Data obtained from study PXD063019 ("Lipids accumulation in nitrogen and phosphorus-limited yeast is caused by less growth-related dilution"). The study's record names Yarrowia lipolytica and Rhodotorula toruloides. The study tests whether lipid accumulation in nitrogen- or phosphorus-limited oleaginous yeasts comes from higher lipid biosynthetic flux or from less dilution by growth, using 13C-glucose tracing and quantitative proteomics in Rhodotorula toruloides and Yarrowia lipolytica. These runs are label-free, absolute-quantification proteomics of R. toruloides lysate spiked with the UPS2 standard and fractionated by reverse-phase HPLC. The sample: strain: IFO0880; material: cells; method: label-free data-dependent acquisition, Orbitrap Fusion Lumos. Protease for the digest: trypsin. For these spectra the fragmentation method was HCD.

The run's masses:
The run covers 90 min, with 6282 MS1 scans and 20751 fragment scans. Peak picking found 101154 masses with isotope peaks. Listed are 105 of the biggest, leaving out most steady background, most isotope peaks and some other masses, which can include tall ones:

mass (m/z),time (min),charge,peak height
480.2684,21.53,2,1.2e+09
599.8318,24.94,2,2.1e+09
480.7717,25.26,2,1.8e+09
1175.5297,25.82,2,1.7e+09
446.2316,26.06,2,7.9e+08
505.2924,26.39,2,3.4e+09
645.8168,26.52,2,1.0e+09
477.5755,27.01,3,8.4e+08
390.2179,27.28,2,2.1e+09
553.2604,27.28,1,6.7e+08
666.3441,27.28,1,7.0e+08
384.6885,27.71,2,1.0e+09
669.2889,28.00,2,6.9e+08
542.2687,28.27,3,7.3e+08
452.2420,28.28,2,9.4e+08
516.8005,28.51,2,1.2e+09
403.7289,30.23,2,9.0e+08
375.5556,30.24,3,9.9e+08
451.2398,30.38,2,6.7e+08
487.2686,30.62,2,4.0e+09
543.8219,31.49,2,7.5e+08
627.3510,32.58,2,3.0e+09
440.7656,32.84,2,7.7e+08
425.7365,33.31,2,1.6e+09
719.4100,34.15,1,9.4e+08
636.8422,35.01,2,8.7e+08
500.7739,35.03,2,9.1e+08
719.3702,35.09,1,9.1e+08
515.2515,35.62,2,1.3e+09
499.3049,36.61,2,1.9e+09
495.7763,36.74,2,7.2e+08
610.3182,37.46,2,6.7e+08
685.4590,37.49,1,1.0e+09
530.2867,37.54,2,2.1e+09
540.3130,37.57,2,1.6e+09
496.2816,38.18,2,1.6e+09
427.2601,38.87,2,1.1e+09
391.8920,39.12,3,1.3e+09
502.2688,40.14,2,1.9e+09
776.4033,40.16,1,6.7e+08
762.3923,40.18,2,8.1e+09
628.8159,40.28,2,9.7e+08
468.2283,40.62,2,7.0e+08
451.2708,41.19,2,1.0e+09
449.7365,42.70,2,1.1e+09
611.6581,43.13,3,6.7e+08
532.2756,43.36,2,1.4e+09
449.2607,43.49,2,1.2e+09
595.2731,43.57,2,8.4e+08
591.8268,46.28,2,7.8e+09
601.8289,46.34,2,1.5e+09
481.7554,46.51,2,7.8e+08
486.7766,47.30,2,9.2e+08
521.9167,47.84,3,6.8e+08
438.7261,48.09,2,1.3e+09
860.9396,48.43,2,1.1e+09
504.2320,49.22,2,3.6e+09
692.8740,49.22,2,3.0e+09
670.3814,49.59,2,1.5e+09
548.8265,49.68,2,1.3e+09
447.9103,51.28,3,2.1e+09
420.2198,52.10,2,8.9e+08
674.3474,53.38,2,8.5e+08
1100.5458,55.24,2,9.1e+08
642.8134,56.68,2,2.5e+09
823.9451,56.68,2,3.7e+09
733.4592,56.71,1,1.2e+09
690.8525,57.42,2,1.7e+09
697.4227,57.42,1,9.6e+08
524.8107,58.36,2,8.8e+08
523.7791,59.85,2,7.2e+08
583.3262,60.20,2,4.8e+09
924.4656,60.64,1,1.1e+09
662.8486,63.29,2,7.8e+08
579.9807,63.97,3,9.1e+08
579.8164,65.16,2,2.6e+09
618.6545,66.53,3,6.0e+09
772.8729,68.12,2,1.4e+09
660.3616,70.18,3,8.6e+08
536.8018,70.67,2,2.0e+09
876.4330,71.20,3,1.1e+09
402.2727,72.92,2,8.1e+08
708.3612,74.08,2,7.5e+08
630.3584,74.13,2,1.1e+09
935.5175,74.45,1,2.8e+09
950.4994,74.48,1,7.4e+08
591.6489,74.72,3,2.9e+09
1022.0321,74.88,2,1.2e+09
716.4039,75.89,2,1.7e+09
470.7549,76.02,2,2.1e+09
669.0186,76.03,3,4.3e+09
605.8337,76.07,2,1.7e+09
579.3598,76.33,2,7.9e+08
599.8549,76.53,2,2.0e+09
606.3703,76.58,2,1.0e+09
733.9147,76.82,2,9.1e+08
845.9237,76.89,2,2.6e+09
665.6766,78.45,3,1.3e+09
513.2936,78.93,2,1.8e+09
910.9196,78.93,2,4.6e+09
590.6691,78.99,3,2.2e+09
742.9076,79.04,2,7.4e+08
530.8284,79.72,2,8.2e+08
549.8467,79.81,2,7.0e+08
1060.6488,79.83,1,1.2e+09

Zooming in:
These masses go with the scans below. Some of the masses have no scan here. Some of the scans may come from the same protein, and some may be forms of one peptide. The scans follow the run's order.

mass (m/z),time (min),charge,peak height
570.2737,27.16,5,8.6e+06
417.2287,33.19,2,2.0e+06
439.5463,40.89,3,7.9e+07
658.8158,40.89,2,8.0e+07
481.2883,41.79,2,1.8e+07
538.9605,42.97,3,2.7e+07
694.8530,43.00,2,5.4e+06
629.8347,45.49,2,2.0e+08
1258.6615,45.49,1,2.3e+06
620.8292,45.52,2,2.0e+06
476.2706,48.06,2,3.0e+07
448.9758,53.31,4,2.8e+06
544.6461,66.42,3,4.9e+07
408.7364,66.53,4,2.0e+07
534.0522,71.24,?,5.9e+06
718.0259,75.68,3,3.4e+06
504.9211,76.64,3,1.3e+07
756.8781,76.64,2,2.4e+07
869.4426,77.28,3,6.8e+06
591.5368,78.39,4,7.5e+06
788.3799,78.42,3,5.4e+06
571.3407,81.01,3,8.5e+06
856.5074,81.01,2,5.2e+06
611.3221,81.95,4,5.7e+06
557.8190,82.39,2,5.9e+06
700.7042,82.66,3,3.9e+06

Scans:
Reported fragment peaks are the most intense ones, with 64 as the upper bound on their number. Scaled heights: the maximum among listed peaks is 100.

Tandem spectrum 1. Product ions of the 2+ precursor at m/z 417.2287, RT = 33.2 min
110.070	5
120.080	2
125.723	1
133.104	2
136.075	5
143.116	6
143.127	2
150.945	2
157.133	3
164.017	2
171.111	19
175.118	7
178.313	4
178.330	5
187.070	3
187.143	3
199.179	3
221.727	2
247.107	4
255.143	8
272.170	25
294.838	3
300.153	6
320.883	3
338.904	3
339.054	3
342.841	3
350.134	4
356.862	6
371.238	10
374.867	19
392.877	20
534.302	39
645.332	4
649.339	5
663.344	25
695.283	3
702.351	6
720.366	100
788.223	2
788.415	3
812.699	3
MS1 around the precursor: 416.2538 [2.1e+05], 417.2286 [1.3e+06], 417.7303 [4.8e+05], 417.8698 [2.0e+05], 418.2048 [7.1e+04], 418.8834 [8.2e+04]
Candidate peptides:
- LGEYVPR, 0.99
From: BY PROTMAP: gi|472586193|gb|EMS23721.1| elongation factor 3 [Rhodosporidium toruloides NP11] gi|647397721|emb|CDR40957.1| RHTO0S05e09714g1_1 [Rhodosporidium toruloides] (FGENESH: predicted gene_12.262, A0A0K3CSR9)
Interpreted peaks: immonium Y 136.075; a2 143.116; b2 171.111; y1 175.118; int. GE 187.070; y2-NH3 255.143; y2 272.170; b3 300.153; int. GEY 350.134; y3 371.238; y4 534.302; y5-H2O 645.332; y5 663.344; y6-H2O 702.351; y6 720.366

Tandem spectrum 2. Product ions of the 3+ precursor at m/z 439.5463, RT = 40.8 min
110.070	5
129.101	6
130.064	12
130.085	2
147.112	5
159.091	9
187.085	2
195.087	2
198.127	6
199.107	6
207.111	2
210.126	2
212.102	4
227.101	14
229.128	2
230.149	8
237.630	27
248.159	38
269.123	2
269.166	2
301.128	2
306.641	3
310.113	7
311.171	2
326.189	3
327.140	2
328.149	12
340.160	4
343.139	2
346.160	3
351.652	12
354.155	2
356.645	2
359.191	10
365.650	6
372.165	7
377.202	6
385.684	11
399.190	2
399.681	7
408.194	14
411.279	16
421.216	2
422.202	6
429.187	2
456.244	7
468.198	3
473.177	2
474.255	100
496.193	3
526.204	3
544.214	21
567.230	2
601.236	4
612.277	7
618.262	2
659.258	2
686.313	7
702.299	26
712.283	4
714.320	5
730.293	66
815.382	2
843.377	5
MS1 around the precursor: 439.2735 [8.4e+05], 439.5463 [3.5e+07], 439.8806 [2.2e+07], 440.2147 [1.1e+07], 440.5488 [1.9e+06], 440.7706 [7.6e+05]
Candidate peptides:
- AYHGDWIPETK, 0.99
From: BY PROTMAP: gi|472586295|gb|EMS23823.1| nam9 protein, mitochondrial [Rhodosporidium toruloides NP11] gi|647397619|emb|CDR40800.1| RHTO0S05e07404g1_1 [Rhodosporidium toruloides] (FGENESH: predicted gene_12.164, A0A0K3CME2)
Interpreted peaks: immonium H 110.070; y1-H2O 129.101; y1-NH3 130.085; y1 147.112; immonium W 159.091; int. HG 195.087; int. PE-CO 199.107; a2 207.111; int. PE 227.101; y2-H2O 230.149; y4^2+ 237.630; y2 248.159; int. YH 301.128; int. HGD 310.113; int. PET 328.149; b3-H2O 354.155; b6-H2O^2+ 356.645; y3-H2O 359.191; b6^2+ 365.650; b3 372.165; y3 377.202; b4 429.187; y4-H2O 456.244; int. YHGD 473.177; y4 474.255; int. HGDW 496.193; b5-H2O 526.204; b5 544.214; a6 702.299; b6-H2O 712.283; b6 730.293; a7 815.382; b7 843.377

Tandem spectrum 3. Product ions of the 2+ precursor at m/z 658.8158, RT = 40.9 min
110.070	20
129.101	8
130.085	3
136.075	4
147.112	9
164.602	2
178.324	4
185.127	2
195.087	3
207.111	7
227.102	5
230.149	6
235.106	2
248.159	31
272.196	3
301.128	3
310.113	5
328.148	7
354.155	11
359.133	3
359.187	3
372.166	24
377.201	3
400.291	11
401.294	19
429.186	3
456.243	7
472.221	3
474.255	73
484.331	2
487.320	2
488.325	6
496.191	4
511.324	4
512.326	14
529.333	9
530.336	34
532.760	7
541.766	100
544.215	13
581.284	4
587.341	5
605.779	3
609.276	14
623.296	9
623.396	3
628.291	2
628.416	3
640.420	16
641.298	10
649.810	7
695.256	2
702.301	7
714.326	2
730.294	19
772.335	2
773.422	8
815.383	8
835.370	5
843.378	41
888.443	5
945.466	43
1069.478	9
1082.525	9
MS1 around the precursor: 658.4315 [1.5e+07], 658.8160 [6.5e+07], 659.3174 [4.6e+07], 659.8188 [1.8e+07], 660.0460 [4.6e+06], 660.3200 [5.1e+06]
Same neutral mass as scan 2, at another charge and at about the same time. Shared peaks include scan 2's b4, b5, b6, b7, y1, y2, y3 and y4.
Candidate peptides:
- AYHGDWIPETK, 0.99
From: BY PROTMAP: gi|472586295|gb|EMS23823.1| nam9 protein, mitochondrial [Rhodosporidium toruloides NP11] gi|647397619|emb|CDR40800.1| RHTO0S05e07404g1_1 [Rhodosporidium toruloides] (FGENESH: predicted gene_12.164, A0A0K3CME2)
Interpreted peaks: immonium H 110.070; y1-H2O 129.101; y1-NH3 130.085; immonium Y 136.075; y1 147.112; int. HG 195.087; a2 207.111; int. PE 227.102; y2-H2O 230.149; b2 235.106; y2 248.159; int. YH 301.128; int. HGD 310.113; int. PET 328.148; b3-H2O 354.155; int. GDW 359.133; y3-H2O 359.187; b3 372.166; y3 377.201; b4 429.186; y4-H2O 456.243; int. GDWI 472.221; y4 474.255; int. HGDW 496.191; y9-H2O^2+ 532.760; y9^2+ 541.766; b5 544.215; y5 587.341; y10^2+ 623.296; precursor-H2O^2+ 649.810; a6 702.301; b6 730.294; y6 773.422; a7 815.383; b7 843.378; y7 888.443; y8 945.466; b9 1069.478; y9 1082.525

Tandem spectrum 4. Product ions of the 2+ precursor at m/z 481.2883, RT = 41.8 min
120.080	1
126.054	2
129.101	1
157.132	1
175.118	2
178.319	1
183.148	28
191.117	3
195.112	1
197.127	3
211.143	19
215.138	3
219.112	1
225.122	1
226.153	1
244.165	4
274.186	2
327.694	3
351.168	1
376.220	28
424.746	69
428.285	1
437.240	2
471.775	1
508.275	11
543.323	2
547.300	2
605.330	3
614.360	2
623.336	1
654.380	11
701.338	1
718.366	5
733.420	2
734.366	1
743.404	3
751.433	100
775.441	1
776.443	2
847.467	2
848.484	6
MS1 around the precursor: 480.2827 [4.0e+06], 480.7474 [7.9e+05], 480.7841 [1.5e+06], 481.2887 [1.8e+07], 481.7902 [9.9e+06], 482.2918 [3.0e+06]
Candidate peptides:
- LPPPELAPK, 0.99
From: BY PROTMAP: gi|472586193|gb|EMS23721.1| elongation factor 3 [Rhodosporidium toruloides NP11] gi|647397721|emb|CDR40957.1| RHTO0S05e09714g1_1 [Rhodosporidium toruloides] (FGENESH: predicted gene_12.262, A0A0K3CSR9)
Interpreted peaks: y1-H2O 129.101; a2 183.148; int. PP 195.112; b2 211.143; y2-H2O 226.153; y2 244.165; y6^2+ 327.694; y7^2+ 376.220; y8^2+ 424.746; y4 428.285; int. PPEL 437.240; int. PPELA 508.275; int. PPPELA 605.330; y6 654.380; y7-H2O 733.420; y7 751.433; y8 848.484

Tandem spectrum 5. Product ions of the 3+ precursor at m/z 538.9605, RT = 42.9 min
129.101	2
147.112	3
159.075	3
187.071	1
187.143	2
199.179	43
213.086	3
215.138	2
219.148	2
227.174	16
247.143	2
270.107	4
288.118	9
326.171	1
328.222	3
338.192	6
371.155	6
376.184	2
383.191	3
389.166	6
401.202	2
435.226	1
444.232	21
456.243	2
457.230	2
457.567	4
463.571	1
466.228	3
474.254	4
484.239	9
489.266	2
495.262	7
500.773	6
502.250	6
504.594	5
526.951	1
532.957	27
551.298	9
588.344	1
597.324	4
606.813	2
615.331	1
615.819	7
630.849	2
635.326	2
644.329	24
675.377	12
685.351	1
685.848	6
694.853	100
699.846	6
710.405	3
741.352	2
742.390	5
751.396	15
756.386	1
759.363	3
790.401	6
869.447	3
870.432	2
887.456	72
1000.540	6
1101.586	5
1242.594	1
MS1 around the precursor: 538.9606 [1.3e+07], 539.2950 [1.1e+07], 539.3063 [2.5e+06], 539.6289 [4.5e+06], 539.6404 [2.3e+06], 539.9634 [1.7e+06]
Candidate peptides:
- LLTGETLPDSGRVEK, 0.99
From: BY PROTMAP: gi|472586193|gb|EMS23721.1| elongation factor 3 [Rhodosporidium toruloides NP11] gi|647397721|emb|CDR40957.1| RHTO0S05e09714g1_1 [Rhodosporidium toruloides] (FGENESH: predicted gene_12.262, A0A0K3CSR9)
Interpreted peaks: y1-H2O 129.101; y1 147.112; int. TG 159.075; int. GE 187.071; int. LT-CO 187.143; a2 199.179; int. PD 213.086; int. LT 215.138; b2 227.174; int. TGE-H2O 270.107; int. TGE 288.118; int. LPD 326.171; b3 328.222; y6^2+ 338.192; int. TGET 389.166; int. LTGE 401.202; y8-H2O^2+ 435.226; y8^2+ 444.232; y13^3+ 463.571; y9^2+ 500.773; precursor-H2O^3+ 532.957; y10^2+ 551.298; y5 588.344; b6-H2O 597.324; y11-H2O^2+ 606.813; b6 615.331; y11^2+ 615.819; y12-H2O^2+ 635.326; y12^2+ 644.329; y6 675.377; y13-H2O^2+ 685.848; y13^2+ 694.853; b7-H2O 710.405; y14-H2O^2+ 742.390; y14^2+ 751.396; y7 790.401; y8-H2O 869.447; y8-NH3 870.432; y8 887.456; y9 1000.540; y10 1101.586

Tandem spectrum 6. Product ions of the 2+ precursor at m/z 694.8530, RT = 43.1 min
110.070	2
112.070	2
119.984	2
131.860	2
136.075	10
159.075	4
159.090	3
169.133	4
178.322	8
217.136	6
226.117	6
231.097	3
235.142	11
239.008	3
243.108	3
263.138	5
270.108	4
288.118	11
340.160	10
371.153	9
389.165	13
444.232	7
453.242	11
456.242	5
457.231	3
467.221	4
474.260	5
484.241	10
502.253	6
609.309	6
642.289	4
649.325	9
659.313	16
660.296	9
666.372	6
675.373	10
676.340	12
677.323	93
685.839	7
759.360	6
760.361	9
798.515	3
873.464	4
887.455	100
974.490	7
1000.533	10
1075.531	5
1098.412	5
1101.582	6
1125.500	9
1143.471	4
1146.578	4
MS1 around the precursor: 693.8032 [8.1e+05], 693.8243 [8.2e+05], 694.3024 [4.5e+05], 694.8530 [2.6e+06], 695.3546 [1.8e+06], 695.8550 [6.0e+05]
Relative to scan 5, the neutral mass is about 226.17 Da lighter. The two peak together, so the shorter may have broken off the longer in the ion source. The peaks in common include scan 5's y6, y8, y8^2+, y9 and y10. Moved by the same mass: scan 5's b6 to 389.165 (b4 here).
Candidate peptides:
- TGETLPDSGRVEK, 0.85
From: BY PROTMAP: gi|472586193|gb|EMS23721.1| elongation factor 3 [Rhodosporidium toruloides NP11] gi|647397721|emb|CDR40957.1| RHTO0S05e09714g1_1 [Rhodosporidium toruloides] (FGENESH: predicted gene_12.262, A0A0K3CSR9)
Interpreted peaks: b2 159.075; b3-H2O 270.108; b3 288.118; b4-H2O 371.153; b4 389.165; y8^2+ 444.232; b5-H2O 484.241; b5 502.253; y6 675.373; precursor-H2O^2+ 685.839; y8 887.455; y9 1000.533; y10 1101.582

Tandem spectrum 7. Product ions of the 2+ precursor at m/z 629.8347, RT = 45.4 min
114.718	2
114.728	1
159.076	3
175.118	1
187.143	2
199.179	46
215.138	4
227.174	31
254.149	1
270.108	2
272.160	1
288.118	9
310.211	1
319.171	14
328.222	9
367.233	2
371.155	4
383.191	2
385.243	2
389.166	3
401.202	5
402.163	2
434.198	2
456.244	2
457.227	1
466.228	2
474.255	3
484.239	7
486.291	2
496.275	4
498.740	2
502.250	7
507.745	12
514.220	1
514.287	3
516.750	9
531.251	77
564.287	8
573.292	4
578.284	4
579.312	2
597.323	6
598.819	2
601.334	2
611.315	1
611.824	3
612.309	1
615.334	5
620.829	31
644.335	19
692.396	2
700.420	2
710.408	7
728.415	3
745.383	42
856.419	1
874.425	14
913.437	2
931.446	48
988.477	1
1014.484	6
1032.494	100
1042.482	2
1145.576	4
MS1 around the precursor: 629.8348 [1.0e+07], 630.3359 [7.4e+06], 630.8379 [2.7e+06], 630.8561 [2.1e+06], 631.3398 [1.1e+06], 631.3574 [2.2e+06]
Relative to scan 5, this peptide measures about 356.20 Da lighter. The peaks in common include scan 5's b2, b3 and b6. Shifted by that mass: that scan's y6 to 319.171 (y3 here), y7 to 434.198 (y4 here), y8 to 531.251 (y5 here), y9 to 644.335 (y6 here), y10 to 745.383 (y7 here).
Candidate peptides:
- LLTGETLPDSGR, 0.99
From: BY PROTMAP: gi|472586193|gb|EMS23721.1| elongation factor 3 [Rhodosporidium toruloides NP11] gi|647397721|emb|CDR40957.1| RHTO0S05e09714g1_1 [Rhodosporidium toruloides] (FGENESH: predicted gene_12.262, A0A0K3CSR9)
Interpreted peaks: int. TG 159.076; y1 175.118; int. LT-CO 187.143; a2 199.179; int. LT 215.138; b2 227.174; int. LTG-H2O 254.149; int. TGE-H2O 270.108; int. LTG 272.160; int. TGE 288.118; b3-H2O 310.211; y3 319.171; b3 328.222; b4-H2O 367.233; b4 385.243; int. TGET 389.166; int. LTGE 401.202; y4 434.198; y9^2+ 466.228; a5 486.291; b5-H2O 496.275; y10-H2O^2+ 507.745; y5-NH3 514.220; b5 514.287; y10^2+ 516.750; y5 531.251; y11-H2O^2+ 564.287; y11^2+ 573.292; b6-H2O 597.323; b6 615.334; precursor-H2O^2+ 620.829; y6 644.335; a7 700.420; b7-H2O 710.408; b7 728.415; y7 745.383; y8-H2O 856.419; y8 874.425; y9-H2O 913.437; y9 931.446; y10-H2O 1014.484; y10 1032.494; y11 1145.576

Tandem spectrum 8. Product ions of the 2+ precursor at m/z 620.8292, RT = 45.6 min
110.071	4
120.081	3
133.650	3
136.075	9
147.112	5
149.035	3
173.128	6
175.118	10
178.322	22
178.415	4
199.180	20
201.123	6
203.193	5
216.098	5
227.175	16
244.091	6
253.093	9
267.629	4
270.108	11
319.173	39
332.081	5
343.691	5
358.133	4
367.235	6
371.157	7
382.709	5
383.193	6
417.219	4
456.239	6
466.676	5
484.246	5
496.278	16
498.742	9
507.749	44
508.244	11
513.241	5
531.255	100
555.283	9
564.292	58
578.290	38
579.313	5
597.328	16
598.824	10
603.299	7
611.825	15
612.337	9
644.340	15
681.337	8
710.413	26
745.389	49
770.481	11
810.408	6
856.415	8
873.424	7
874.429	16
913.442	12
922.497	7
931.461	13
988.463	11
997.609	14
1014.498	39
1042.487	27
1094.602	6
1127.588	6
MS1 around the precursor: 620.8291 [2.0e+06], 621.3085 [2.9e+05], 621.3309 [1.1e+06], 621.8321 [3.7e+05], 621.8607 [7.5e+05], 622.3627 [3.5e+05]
Compared with scan 7, the neutral mass is about 18.01 Da lighter. Shared peaks include scan 7's b2, y1, y3, y5, y6, y7, y8 and y9. Shifted by that mass: scan 7's b4 to 367.235, b5 to 496.278, b6 to 597.328, b7 to 710.413, y10 to 1014.498.
Candidate peptides:
- LLT[Dehydrated]GETLPDSGR, 0.90
From: BY PROTMAP: gi|472586193|gb|EMS23721.1| elongation factor 3 [Rhodosporidium toruloides NP11] gi|647397721|emb|CDR40957.1| RHTO0S05e09714g1_1 [Rhodosporidium toruloides] (FGENESH: predicted gene_12.262, A0A0K3CSR9)
Interpreted peaks: y1 175.118; a2 199.180; b2 227.175; int. T[Dehydrated]GE 270.108; y3 319.173; b4 367.235; int. T[Dehydrated]GET 371.157; int. LT[Dehydrated]GE 383.193; b5 496.278; y10-H2O^2+ 498.742; y10^2+ 507.749; y5-H2O 513.241; y5 531.255; y11-H2O^2+ 555.283; y11^2+ 564.292; b6-H2O 579.313; b6 597.328; precursor-H2O^2+ 611.825; y6 644.340; b7 710.413; y7 745.389; y8-H2O 856.415; y8 874.429; y9-H2O 913.442; b9 922.497; y9 931.461; y10 1014.498; y11 1127.588

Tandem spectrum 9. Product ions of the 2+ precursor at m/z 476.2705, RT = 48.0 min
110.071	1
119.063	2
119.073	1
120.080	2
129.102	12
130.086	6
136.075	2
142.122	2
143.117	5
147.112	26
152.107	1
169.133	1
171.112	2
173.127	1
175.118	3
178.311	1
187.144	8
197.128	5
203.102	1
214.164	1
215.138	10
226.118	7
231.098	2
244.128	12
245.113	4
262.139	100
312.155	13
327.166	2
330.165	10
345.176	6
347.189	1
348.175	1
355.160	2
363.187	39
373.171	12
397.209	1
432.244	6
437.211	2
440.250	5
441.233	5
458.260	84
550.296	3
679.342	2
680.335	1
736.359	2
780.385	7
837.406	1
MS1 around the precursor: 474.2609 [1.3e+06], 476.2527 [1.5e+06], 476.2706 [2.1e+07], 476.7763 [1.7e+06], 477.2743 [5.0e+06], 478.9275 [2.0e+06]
Candidate peptides: unassigned

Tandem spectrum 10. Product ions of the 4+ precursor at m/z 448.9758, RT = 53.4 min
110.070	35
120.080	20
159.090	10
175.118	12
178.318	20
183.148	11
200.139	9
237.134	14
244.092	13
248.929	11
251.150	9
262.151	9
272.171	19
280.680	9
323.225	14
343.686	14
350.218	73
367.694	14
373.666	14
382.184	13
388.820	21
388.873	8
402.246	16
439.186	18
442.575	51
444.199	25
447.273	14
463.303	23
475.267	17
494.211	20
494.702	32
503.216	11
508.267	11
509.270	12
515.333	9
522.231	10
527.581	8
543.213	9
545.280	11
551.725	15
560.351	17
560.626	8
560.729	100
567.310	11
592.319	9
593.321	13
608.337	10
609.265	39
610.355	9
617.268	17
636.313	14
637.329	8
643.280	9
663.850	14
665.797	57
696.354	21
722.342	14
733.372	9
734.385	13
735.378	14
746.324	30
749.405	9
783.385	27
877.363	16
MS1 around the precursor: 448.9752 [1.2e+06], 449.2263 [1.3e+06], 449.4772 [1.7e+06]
Candidate peptides:
- LVHIPLDQMHSEMSR, 0.99
From: BY PROTMAP: gi|647400760|emb|CDR46505.1| RHTO0S12e05248g1_1 [Rhodosporidium toruloides] (FGENESH: predicted gene_14.49, A0A0K3CNR7)
Interpreted peaks: immonium H 110.070; y1 175.118; int. VH 237.134; int. DQ 244.092; int. HI 251.150; y2 262.151; b5^2+ 280.680; b3 350.218; y6^2+ 373.666; y7^2+ 439.186; y11^3+ 444.199; int. VHIP 447.273; b4 463.303; y8-H2O^2+ 494.211; y8-NH3^2+ 494.702; y8^2+ 503.216; y4 522.231; y13^3+ 527.581; y9-H2O^2+ 551.725; b5 560.351; y9^2+ 560.729; y5 609.265; y10^2+ 617.268; y11^2+ 665.797; y12^2+ 722.342; y6 746.324; y7 877.363

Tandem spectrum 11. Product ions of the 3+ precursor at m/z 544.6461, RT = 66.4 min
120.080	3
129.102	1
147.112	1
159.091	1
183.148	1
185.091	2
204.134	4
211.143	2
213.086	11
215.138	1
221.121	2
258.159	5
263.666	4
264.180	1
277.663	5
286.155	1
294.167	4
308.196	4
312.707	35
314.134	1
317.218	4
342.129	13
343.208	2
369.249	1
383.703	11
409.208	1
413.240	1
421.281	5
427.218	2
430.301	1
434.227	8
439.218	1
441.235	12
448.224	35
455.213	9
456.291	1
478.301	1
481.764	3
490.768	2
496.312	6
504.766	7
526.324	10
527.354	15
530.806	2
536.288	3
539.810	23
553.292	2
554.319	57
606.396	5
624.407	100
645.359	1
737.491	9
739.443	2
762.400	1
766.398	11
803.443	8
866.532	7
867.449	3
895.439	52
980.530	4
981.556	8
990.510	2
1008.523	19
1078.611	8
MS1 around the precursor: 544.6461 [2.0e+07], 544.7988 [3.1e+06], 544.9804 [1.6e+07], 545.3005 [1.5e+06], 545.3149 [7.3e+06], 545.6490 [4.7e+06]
Candidate peptides:
- RHFLPDELPPIIGK, 0.99
From: BY PROTMAP: gi|472586295|gb|EMS23823.1| nam9 protein, mitochondrial [Rhodosporidium toruloides NP11] gi|647397619|emb|CDR40800.1| RHTO0S05e07404g1_1 [Rhodosporidium toruloides] (FGENESH: predicted gene_12.164, A0A0K3CME2)
Interpreted peaks: immonium F 120.080; y1-H2O 129.102; y1 147.112; int. LP-CO 183.148; int. PD-CO 185.091; y2 204.134; int. LP 211.143; int. PD 213.086; b3^2+ 221.121; y5^2+ 264.180; b4^2+ 277.663; b2 294.167; int. LPP 308.196; y6^2+ 312.707; y3 317.218; int. PDE 342.129; y7^2+ 369.249; b6^2+ 383.703; a3 413.240; int. LPPI 421.281; y4 430.301; b7-H2O^2+ 439.218; b3 441.235; b7^2+ 448.224; int. LPDE 455.213; int. PPIIG 478.301; b8^2+ 504.766; a4 526.324; y5 527.354; y10-H2O^2+ 530.806; y10^2+ 539.810; b9^2+ 553.292; b4 554.319; y6 624.407; y7 737.491; b6 766.398; y8 866.532; a7 867.449; b7 895.439; a8 980.530; y9 981.556; b8-H2O 990.510; b8 1008.523; y10 1078.611

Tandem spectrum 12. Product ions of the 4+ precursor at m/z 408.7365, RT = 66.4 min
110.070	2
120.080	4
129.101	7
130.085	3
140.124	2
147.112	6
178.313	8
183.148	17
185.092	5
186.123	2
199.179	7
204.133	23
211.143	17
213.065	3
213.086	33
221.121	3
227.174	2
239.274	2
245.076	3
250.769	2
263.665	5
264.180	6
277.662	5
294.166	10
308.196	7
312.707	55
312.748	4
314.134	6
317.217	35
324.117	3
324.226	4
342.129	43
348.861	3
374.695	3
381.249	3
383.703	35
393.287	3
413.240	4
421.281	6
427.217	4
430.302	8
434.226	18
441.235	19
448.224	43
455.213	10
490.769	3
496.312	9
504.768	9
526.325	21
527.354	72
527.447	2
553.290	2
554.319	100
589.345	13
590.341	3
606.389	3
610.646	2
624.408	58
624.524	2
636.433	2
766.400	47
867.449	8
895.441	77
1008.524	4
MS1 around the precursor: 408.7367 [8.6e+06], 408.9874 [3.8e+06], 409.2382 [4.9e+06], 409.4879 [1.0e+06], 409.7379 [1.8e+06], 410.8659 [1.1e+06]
The same neutral mass as scan 11, at another charge and at about the same time. Recurring here: that scan's y1, y2, y3, y4, y5, y5^2+, y6 and y6^2+.
Candidate peptides:
- RHFLPDELPPIIGK, 0.99
From: BY PROTMAP: gi|472586295|gb|EMS23823.1| nam9 protein, mitochondrial [Rhodosporidium toruloides NP11] gi|647397619|emb|CDR40800.1| RHTO0S05e07404g1_1 [Rhodosporidium toruloides] (FGENESH: predicted gene_12.164, A0A0K3CME2)
Interpreted peaks: immonium H 110.070; immonium F 120.080; y1-H2O 129.101; y1-NH3 130.085; y1 147.112; int. LP-CO 183.148; int. PD-CO 185.092; y2-H2O 186.123; int. II-CO 199.179; y2 204.133; int. LP 211.143; int. PD 213.086; b3^2+ 221.121; int. II 227.174; int. DE 245.076; y5^2+ 264.180; b4^2+ 277.662; b2 294.166; int. LPP 308.196; y6^2+ 312.707; y3 317.217; int. PDE-H2O 324.117; int. PII 324.226; int. PDE 342.129; b6-H2O^2+ 374.695; int. PIIG 381.249; b6^2+ 383.703; a3 413.240; int. LPPI 421.281; y4 430.302; b3 441.235; b7^2+ 448.224; int. LPDE 455.213; b8^2+ 504.768; a4 526.325; y5 527.354; b9^2+ 553.290; b4 554.319; y6 624.408; b6 766.400; a7 867.449; b7 895.441; b8 1008.524

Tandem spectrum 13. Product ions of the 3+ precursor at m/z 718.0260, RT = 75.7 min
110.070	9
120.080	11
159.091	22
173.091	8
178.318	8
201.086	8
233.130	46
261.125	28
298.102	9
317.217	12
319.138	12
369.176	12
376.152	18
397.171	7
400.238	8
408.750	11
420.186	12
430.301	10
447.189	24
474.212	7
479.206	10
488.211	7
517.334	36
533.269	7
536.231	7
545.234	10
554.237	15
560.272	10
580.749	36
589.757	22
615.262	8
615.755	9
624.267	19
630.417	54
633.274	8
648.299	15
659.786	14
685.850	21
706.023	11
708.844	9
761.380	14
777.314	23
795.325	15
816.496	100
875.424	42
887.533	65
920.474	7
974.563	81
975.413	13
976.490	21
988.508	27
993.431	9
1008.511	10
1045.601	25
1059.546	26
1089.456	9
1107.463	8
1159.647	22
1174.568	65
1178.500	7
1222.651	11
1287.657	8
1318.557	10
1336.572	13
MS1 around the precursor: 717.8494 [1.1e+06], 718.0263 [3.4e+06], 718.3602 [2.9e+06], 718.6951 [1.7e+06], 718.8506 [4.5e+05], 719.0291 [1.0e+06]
Candidate peptides:
- EADVQHDPTNASAWLSLGLK, 0.99
From: BY PROTMAP: gi|472580356|gb|EMS18166.1| peroxisomal biogenesis factor 5 [Rhodosporidium toruloides NP11] gi|647398419|emb|CDR42278.1| RHTO0S06e12222g1_1 [Rhodosporidium toruloides] (FGENESH: predicted gene_3.668, A0A0K3CGR8)
Interpreted peaks: immonium H 110.070; immonium W 159.091; a2 173.091; b2 201.086; b3-H2O 298.102; y3 317.217; b4-H2O 397.171; y7-NH3^2+ 400.238; y7^2+ 408.750; y4 430.301; b9-H2O^2+ 488.211; y5 517.334; b10-H2O^2+ 545.234; b10^2+ 554.237; b11-H2O^2+ 580.749; b11^2+ 589.757; b12-H2O^2+ 624.267; y6 630.417; b12^2+ 633.274; b13-H2O^2+ 659.786; b7-H2O 777.314; b7 795.325; y7 816.496; y8 887.533; y9 974.563; b9-H2O 975.413; y18^2+ 976.490; b9 993.431; y10 1045.601; b10-H2O 1089.456; b10 1107.463; y11 1159.647; b11 1178.500; b13-H2O 1318.557; b13 1336.572

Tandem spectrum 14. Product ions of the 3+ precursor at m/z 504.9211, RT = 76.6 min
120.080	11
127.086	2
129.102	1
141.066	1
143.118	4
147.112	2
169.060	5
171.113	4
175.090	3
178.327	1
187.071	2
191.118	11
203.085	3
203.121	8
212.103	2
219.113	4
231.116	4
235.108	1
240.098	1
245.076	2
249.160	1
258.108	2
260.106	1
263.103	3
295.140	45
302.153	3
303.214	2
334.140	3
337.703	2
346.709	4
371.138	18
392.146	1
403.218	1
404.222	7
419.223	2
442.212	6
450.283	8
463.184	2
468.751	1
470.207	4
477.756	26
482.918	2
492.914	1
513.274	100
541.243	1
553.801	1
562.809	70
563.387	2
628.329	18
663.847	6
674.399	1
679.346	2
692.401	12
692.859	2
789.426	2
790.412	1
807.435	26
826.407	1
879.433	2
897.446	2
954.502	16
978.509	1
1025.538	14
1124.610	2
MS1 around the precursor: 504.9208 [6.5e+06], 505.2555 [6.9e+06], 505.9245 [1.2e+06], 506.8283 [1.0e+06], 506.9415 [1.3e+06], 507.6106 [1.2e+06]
Candidate peptides:
- EGAMVAFDELFRK, 0.99
From: BY PROTMAP: gi|472586193|gb|EMS23721.1| elongation factor 3 [Rhodosporidium toruloides NP11] gi|647397721|emb|CDR40957.1| RHTO0S05e09714g1_1 [Rhodosporidium toruloides] (FGENESH: predicted gene_12.262, A0A0K3CSR9)
Interpreted peaks: immonium F 120.080; y1-H2O 129.102; int. VA-CO 143.118; y1 147.112; b2-H2O 169.060; int. VA 171.113; int. AM-CO 175.090; b2 187.071; int. AF-CO 191.118; int. AM 203.085; int. MV-CO 203.121; int. AF 219.113; int. MV 231.116; int. FD-CO 235.108; b3-H2O 240.098; int. DE 245.076; b3 258.108; int. GAM 260.106; int. FD 263.103; int. AMV 302.153; y2 303.214; int. AFD 334.140; y5-H2O^2+ 337.703; y5^2+ 346.709; b4-H2O 371.138; int. FDE 392.146; y6^2+ 404.222; y10^3+ 419.223; y3 450.283; int. AFDE 463.184; y7-H2O^2+ 468.751; b5-H2O 470.207; y7^2+ 477.756; y8^2+ 513.274; b6-H2O 541.243; y9-H2O^2+ 553.801; y9^2+ 562.809; y10^2+ 628.329; y11^2+ 663.847; y5-H2O 674.399; y6-H2O 789.426; y6-NH3 790.412; y6 807.435; y7 954.502; y8 1025.538; y9 1124.610

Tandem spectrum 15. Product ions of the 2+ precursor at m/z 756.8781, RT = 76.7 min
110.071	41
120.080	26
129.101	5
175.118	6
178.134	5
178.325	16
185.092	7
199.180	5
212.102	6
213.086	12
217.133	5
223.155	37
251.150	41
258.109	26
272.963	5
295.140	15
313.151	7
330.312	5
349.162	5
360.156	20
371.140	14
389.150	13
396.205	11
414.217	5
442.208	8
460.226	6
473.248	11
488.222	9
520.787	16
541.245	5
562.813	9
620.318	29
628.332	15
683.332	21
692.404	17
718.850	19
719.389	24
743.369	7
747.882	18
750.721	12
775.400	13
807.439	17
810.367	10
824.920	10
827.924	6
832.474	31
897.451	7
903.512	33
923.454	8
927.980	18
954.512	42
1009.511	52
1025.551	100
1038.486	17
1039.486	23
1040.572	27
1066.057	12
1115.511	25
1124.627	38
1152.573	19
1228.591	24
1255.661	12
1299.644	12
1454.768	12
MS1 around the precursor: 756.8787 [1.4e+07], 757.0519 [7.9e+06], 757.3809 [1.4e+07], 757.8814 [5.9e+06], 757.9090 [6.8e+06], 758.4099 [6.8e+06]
Same neutral mass as scan 14, at another charge and at about the same time. Shared peaks include that scan's b3, y6, y7, y8, y9, y9^2+ and y10^2+.
Candidate peptides:
- EGAMVAFDELFRK, 0.99
From: BY PROTMAP: gi|472586193|gb|EMS23721.1| elongation factor 3 [Rhodosporidium toruloides NP11] gi|647397721|emb|CDR40957.1| RHTO0S05e09714g1_1 [Rhodosporidium toruloides] (FGENESH: predicted gene_12.262, A0A0K3CSR9)
Interpreted peaks: immonium F 120.080; b3 258.109; b4-H2O 371.140; b4 389.150; a5 460.226; b5 488.222; b6-H2O 541.245; y9^2+ 562.813; y10^2+ 628.332; y5 692.404; precursor-H2O^2+ 747.882; y6 807.439; y7 954.512; y8 1025.551; y9 1124.627; y10 1255.661
Likely also present: HLYSLEAGDEIHALVFSPNR [z=3] - b2 251.150; b3 414.217; y4 473.248; y5 620.318; y6 719.389; y7 832.474; y8 903.512; y9 1040.572; b10 1115.511; b11 1228.591

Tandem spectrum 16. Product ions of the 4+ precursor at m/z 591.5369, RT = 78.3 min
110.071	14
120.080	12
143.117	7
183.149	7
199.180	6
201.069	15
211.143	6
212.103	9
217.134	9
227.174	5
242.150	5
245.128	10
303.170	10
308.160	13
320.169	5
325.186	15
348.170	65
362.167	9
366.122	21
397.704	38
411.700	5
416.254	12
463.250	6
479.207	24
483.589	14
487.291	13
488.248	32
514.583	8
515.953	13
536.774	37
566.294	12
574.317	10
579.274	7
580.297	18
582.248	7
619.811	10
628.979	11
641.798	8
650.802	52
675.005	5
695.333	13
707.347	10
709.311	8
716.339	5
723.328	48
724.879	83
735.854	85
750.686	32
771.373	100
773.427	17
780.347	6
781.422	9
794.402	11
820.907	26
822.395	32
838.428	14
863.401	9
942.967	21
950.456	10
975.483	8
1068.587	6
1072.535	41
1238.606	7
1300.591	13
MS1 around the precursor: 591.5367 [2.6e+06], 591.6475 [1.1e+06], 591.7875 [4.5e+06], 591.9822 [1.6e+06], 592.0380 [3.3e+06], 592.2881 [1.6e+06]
Candidate peptides:
- LC[Nethylmaleimide]HPFVAGIC[Nethylmaleimide]PHDLFTNTK, 0.99
From: RHTO0S07e08042g1_1 (RHTO0S_07e08042g, A0A061B616)
Interpreted peaks: immonium H 110.071; immonium F 120.080; int. PF-CO 217.134; int. AGI 242.150; int. PF 245.128; b5^2+ 362.167; int. C[Nethylmaleimide]H 366.122; b6^2+ 411.700; y4 463.250; b3 479.207; y8^2+ 488.248; y13^3+ 514.583; y9^2+ 536.774; y16^3+ 628.979; y10-H2O^2+ 641.798; y10^2+ 650.802; a5 695.333; y11^2+ 707.347; b5 723.328; y12^2+ 735.854; y18^3+ 750.686; y13^2+ 771.373; a6 794.402; y14^2+ 820.907; b6 822.395; y7 838.428; y16^2+ 942.967; b8 950.456; y8 975.483; y9 1072.535; y10 1300.591
Likely also present: NPLPIYLVFHGGSGSSK [z=3] - b2 212.103; b3 325.186; y7 579.274; y9 863.401; y12 1238.606

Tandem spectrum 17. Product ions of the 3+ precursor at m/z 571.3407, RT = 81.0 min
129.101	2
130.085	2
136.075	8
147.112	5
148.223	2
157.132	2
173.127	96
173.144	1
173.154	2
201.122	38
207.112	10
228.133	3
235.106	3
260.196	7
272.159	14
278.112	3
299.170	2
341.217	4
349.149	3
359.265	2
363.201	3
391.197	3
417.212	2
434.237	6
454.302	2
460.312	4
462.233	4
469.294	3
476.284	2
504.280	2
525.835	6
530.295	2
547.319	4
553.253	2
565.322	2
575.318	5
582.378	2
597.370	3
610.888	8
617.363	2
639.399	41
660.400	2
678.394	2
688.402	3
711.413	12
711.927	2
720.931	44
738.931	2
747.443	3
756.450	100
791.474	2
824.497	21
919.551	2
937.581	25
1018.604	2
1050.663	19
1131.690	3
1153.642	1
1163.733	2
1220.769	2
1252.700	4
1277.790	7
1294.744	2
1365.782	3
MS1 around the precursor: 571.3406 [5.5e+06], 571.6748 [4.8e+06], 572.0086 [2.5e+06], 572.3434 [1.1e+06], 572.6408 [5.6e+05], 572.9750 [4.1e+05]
Candidate peptides:
- SLAYGGLLLLNHTVLK, 0.99
From: BY PROTMAP: gi|472586193|gb|EMS23721.1| elongation factor 3 [Rhodosporidium toruloides NP11] gi|647397721|emb|CDR40957.1| RHTO0S05e09714g1_1 [Rhodosporidium toruloides] (FGENESH: predicted gene_12.262, A0A0K3CSR9)
Interpreted peaks: y1-H2O 129.101; y1-NH3 130.085; immonium Y 136.075; y1 147.112; a2 173.127; b2 201.122; int. AY-CO 207.112; int. LN 228.133; int. AY 235.106; y2 260.196; b3 272.159; int. YGG 278.112; int. LLN 341.217; int. AYGG 349.149; y3 359.265; int. YGGL 391.197; b4-H2O 417.212; int. LLLN 454.302; y4 460.312; y8^2+ 469.294; y9^2+ 525.835; y10^2+ 582.378; y5 597.370; y11^2+ 610.888; y12^2+ 639.399; y6 711.413; y13-H2O^2+ 711.927; y13^2+ 720.931; y14-H2O^2+ 747.443; y14^2+ 756.450; y7 824.497; y8 937.581; y9 1050.663; y11 1220.769; b12 1252.700; y12 1277.790

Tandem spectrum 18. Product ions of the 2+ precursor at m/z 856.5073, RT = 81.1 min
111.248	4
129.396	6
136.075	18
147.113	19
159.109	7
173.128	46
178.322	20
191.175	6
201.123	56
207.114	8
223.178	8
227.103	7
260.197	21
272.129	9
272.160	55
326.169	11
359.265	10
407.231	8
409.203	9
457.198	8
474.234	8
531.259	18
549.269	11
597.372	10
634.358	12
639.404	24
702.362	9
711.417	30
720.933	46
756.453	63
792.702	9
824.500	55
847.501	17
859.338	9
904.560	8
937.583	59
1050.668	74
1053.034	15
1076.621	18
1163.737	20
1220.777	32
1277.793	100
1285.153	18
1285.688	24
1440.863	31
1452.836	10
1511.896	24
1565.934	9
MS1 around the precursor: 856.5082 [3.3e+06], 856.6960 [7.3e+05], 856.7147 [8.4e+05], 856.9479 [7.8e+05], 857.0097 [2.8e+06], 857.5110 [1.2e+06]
Same neutral mass as scan 17, at another charge and at about the same time. The peaks in common include that scan's y7, y8, y9, y11, y12, y12^2+, y13^2+ and y14^2+.
Candidate peptides:
- SLAYGGLLLLNHTVLK, 0.99
From: BY PROTMAP: gi|472586193|gb|EMS23721.1| elongation factor 3 [Rhodosporidium toruloides NP11] gi|647397721|emb|CDR40957.1| RHTO0S05e09714g1_1 [Rhodosporidium toruloides] (FGENESH: predicted gene_12.262, A0A0K3CSR9)
Interpreted peaks: immonium Y 136.075; y1 147.113; a2 173.128; b2 201.123; y2 260.197; b3 272.160; y3 359.265; b5-H2O 474.234; b6-H2O 531.259; b6 549.269; y5 597.372; y12^2+ 639.404; y6 711.417; y13^2+ 720.933; y14^2+ 756.453; y7 824.500; precursor-H2O^2+ 847.501; y8 937.583; y9 1050.668; y11 1220.777; y12 1277.793; y13 1440.863; b14 1452.836; y14 1511.896

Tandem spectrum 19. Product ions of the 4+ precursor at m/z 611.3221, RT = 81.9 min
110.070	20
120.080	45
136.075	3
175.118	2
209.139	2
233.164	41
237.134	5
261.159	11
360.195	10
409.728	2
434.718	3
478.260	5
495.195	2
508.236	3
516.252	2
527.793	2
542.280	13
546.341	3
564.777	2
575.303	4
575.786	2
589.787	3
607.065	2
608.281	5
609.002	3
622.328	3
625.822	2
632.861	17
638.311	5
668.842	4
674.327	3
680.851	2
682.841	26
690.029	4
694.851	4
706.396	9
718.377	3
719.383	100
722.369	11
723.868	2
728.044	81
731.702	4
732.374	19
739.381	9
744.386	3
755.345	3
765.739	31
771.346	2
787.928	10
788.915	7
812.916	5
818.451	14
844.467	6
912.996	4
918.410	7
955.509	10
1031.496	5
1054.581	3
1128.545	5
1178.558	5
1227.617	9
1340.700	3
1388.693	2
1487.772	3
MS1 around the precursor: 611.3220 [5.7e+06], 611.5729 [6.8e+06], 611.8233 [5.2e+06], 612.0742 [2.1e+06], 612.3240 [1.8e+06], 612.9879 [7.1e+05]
Candidate peptides:
- FLNNEHLYFPIVHVPTFQAR, 0.99
From: Xylanolytic transcriptional activator regulatory domain-containing protein (AAT19DRAFT_15352, A0A2T0A708)
Interpreted peaks: immonium H 110.070; immonium F 120.080; immonium Y 136.075; y1 175.118; int. VH-CO 209.139; a2 233.164; int. VH 237.134; b2 261.159; y6^2+ 360.195; y7^2+ 409.728; b7^2+ 434.718; y8^2+ 478.260; int. NNEH 495.195; b8^2+ 516.252; y9^2+ 527.793; b13^3+ 542.280; int. PIVHV 546.341; b14^3+ 575.303; b9^2+ 589.787; precursor-NH3^4+ 607.065; y15^3+ 609.002; y5 622.328; y11^2+ 632.861; b10^2+ 638.311; y17^3+ 690.029; b11^2+ 694.851; y12^2+ 706.396; y6 719.383; y18^3+ 728.044; b12^2+ 744.386; b6 755.345; y19^3+ 765.739; y13^2+ 787.928; b13^2+ 812.916; y7 818.451; y14^2+ 844.467; y15^2+ 912.996; y8 955.509; b8 1031.496; y9 1054.581; b9 1178.558; b11 1388.693; b12 1487.772

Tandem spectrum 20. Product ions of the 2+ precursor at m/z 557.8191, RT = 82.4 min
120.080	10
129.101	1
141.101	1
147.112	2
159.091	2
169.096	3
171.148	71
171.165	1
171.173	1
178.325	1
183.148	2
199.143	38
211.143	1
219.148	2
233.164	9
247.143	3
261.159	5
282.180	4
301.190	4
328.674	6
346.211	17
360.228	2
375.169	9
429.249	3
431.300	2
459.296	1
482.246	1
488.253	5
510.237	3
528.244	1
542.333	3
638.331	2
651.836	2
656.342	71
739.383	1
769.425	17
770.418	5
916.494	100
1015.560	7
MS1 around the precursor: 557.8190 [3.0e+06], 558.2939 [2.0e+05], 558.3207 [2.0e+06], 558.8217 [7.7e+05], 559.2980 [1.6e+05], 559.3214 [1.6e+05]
Candidate peptides: unidentified

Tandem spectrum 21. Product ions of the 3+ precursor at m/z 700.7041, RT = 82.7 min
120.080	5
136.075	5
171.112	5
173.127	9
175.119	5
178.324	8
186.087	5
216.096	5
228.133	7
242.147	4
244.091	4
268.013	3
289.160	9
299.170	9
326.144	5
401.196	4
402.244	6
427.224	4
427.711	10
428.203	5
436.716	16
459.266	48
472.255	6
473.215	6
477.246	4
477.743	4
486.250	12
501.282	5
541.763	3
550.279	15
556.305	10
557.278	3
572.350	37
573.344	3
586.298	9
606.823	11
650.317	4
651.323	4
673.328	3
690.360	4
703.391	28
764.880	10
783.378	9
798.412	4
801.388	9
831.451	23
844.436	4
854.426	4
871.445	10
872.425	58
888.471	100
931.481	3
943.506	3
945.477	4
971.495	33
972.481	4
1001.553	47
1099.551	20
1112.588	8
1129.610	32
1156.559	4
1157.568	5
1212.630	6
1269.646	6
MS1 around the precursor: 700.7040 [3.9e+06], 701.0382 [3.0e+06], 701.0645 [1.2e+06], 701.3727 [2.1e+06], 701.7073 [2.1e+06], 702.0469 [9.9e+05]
Candidate peptides:
- STHFLSQAVQLGQMIGLNR, 0.99
From: Xylanolytic transcriptional activator regulatory domain-containing protein (AAT19DRAFT_15352, A0A2T0A708)
Interpreted peaks: immonium F 120.080; int. AV 171.112; y1 175.119; int. GQ 186.087; int. SQ 216.096; int. VQ 228.133; int. QL 242.147; y2 289.160; int. QAV 299.170; b3 326.144; b7^2+ 401.196; y3 402.244; b8-H2O^2+ 427.711; b8-NH3^2+ 428.203; b8^2+ 436.716; y4 459.266; b4 473.215; b9-H2O^2+ 477.246; b9-H2O^2+ M+1 477.743; b9^2+ 486.250; y9^2+ 501.282; b10-NH3^2+ 541.763; b10^2+ 550.279; y5 572.350; b5 586.298; b11^2+ 606.823; b6 673.328; b13-H2O^2+ 690.360; y6 703.391; b14^2+ 764.880; b7-H2O 783.378; b7 801.388; y7 831.451; a8 844.436; y8-NH3 871.445; b8 872.425; y8 888.471; b9 971.495; y9 1001.553; b10 1099.551; y10-NH3 1112.588; y10 1129.610; b11 1212.630; b12 1269.646

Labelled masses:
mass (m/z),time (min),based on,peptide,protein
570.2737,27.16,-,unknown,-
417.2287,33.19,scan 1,LGEYVPR,BY PROTMAP: gi|472586193|gb|EMS23721.1| elongation factor 3 [Rhodosporidium toruloides NP11] gi|647397721|emb|CDR40957.1| RHTO0S05e09714g1_1 [Rhodosporidium toruloides] (A0A0K3CSR9)
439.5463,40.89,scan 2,AYHGDWIPETK,"BY PROTMAP: gi|472586295|gb|EMS23823.1| nam9 protein, mitochondrial [Rhodosporidium toruloides NP11] gi|647397619|emb|CDR40800.1| RHTO0S05e07404g1_1 [Rhodosporidium toruloides] (A0A0K3CME2)"
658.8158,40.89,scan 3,AYHGDWIPETK,"BY PROTMAP: gi|472586295|gb|EMS23823.1| nam9 protein, mitochondrial [Rhodosporidium toruloides NP11] gi|647397619|emb|CDR40800.1| RHTO0S05e07404g1_1 [Rhodosporidium toruloides] (A0A0K3CME2)"
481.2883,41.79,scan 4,LPPPELAPK,BY PROTMAP: gi|472586193|gb|EMS23721.1| elongation factor 3 [Rhodosporidium toruloides NP11] gi|647397721|emb|CDR40957.1| RHTO0S05e09714g1_1 [Rhodosporidium toruloides] (A0A0K3CSR9)
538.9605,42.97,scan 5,LLTGETLPDSGRVEK,BY PROTMAP: gi|472586193|gb|EMS23721.1| elongation factor 3 [Rhodosporidium toruloides NP11] gi|647397721|emb|CDR40957.1| RHTO0S05e09714g1_1 [Rhodosporidium toruloides] (A0A0K3CSR9)
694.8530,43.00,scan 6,TGETLPDSGRVEK,BY PROTMAP: gi|472586193|gb|EMS23721.1| elongation factor 3 [Rhodosporidium toruloides NP11] gi|647397721|emb|CDR40957.1| RHTO0S05e09714g1_1 [Rhodosporidium toruloides] (A0A0K3CSR9)
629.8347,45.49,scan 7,LLTGETLPDSGR,BY PROTMAP: gi|472586193|gb|EMS23721.1| elongation factor 3 [Rhodosporidium toruloides NP11] gi|647397721|emb|CDR40957.1| RHTO0S05e09714g1_1 [Rhodosporidium toruloides] (A0A0K3CSR9)
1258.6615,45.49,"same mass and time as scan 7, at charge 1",LLTGETLPDSGR,BY PROTMAP: gi|472586193|gb|EMS23721.1| elongation factor 3 [Rhodosporidium toruloides NP11] gi|647397721|emb|CDR40957.1| RHTO0S05e09714g1_1 [Rhodosporidium toruloides] (A0A0K3CSR9)
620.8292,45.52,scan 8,LLT[Dehydrated]GETLPDSGR,BY PROTMAP: gi|472586193|gb|EMS23721.1| elongation factor 3 [Rhodosporidium toruloides NP11] gi|647397721|emb|CDR40957.1| RHTO0S05e09714g1_1 [Rhodosporidium toruloides] (A0A0K3CSR9)
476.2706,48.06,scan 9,unknown,-
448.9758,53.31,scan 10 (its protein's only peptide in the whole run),LVHIPLDQMHSEMSR,BY PROTMAP: gi|647400760|emb|CDR46505.1| RHTO0S12e05248g1_1 [Rhodosporidium toruloides] (A0A0K3CNR7) (rests on one peptide)
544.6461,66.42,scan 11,RHFLPDELPPIIGK,"BY PROTMAP: gi|472586295|gb|EMS23823.1| nam9 protein, mitochondrial [Rhodosporidium toruloides NP11] gi|647397619|emb|CDR40800.1| RHTO0S05e07404g1_1 [Rhodosporidium toruloides] (A0A0K3CME2)"
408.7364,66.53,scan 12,RHFLPDELPPIIGK,"BY PROTMAP: gi|472586295|gb|EMS23823.1| nam9 protein, mitochondrial [Rhodosporidium toruloides NP11] gi|647397619|emb|CDR40800.1| RHTO0S05e07404g1_1 [Rhodosporidium toruloides] (A0A0K3CME2)"
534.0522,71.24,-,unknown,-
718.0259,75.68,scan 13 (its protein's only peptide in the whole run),EADVQHDPTNASAWLSLGLK,BY PROTMAP: gi|472580356|gb|EMS18166.1| peroxisomal biogenesis factor 5 [Rhodosporidium toruloides NP11] gi|647398419|emb|CDR42278.1| RHTO0S06e12222g1_1 [Rhodosporidium toruloides] (A0A0K3CGR8) (rests on one peptide)
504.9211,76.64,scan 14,EGAMVAFDELFRK,BY PROTMAP: gi|472586193|gb|EMS23721.1| elongation factor 3 [Rhodosporidium toruloides NP11] gi|647397721|emb|CDR40957.1| RHTO0S05e09714g1_1 [Rhodosporidium toruloides] (A0A0K3CSR9)
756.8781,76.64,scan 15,EGAMVAFDELFRK,BY PROTMAP: gi|472586193|gb|EMS23721.1| elongation factor 3 [Rhodosporidium toruloides NP11] gi|647397721|emb|CDR40957.1| RHTO0S05e09714g1_1 [Rhodosporidium toruloides] (A0A0K3CSR9)
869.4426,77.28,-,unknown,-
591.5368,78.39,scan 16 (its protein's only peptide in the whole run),LC[Nethylmaleimide]HPFVAGIC[Nethylmaleimide]PHDLFTNTK,RHTO0S07e08042g1_1 (A0A061B616) (rests on one peptide)
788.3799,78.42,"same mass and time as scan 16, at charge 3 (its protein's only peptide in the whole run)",LC[Nethylmaleimide]HPFVAGIC[Nethylmaleimide]PHDLFTNTK,RHTO0S07e08042g1_1 (A0A061B616) (rests on one peptide)
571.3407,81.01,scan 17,SLAYGGLLLLNHTVLK,BY PROTMAP: gi|472586193|gb|EMS23721.1| elongation factor 3 [Rhodosporidium toruloides NP11] gi|647397721|emb|CDR40957.1| RHTO0S05e09714g1_1 [Rhodosporidium toruloides] (A0A0K3CSR9)
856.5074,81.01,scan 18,SLAYGGLLLLNHTVLK,BY PROTMAP: gi|472586193|gb|EMS23721.1| elongation factor 3 [Rhodosporidium toruloides NP11] gi|647397721|emb|CDR40957.1| RHTO0S05e09714g1_1 [Rhodosporidium toruloides] (A0A0K3CSR9)
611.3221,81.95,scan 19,FLNNEHLYFPIVHVPTFQAR,Xylanolytic transcriptional activator regulatory domain-containing protein (A0A2T0A708)
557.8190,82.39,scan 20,unknown,-
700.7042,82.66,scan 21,STHFLSQAVQLGQMIGLNR,Xylanolytic transcriptional activator regulatory domain-containing protein (A0A2T0A708)

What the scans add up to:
- Scans 1, 4, 5, 6, 7, 8, 14, 15, 17 and 18: 7 peptides of BY PROTMAP: gi|472586193|gb|EMS23721.1| elongation factor 3 [Rhodosporidium toruloides NP11] gi|647397721|emb|CDR40957.1| RHTO0S05e09714g1_1 [Rhodosporidium toruloides] (FGENESH: predicted gene_12.262, A0A0K3CSR9). These scans cover residues 70-82, 128-136, 176-182, 454-469 and 731-745 of its 1117 residues.
- Scans 2, 3, 11 and 12: 2 peptides of BY PROTMAP: gi|472586295|gb|EMS23823.1| nam9 protein, mitochondrial [Rhodosporidium toruloides NP11] gi|647397619|emb|CDR40800.1| RHTO0S05e07404g1_1 [Rhodosporidium toruloides] (FGENESH: predicted gene_12.164, A0A0K3CME2). These scans cover residues 62-72 and 75-88 of its 307 residues.
- Scans 19 and 21: 2 peptides of Xylanolytic transcriptional activator regulatory domain-containing protein (AAT19DRAFT_15352, A0A2T0A708). These scans cover residues 202-221 and 312-330 of its 696 residues.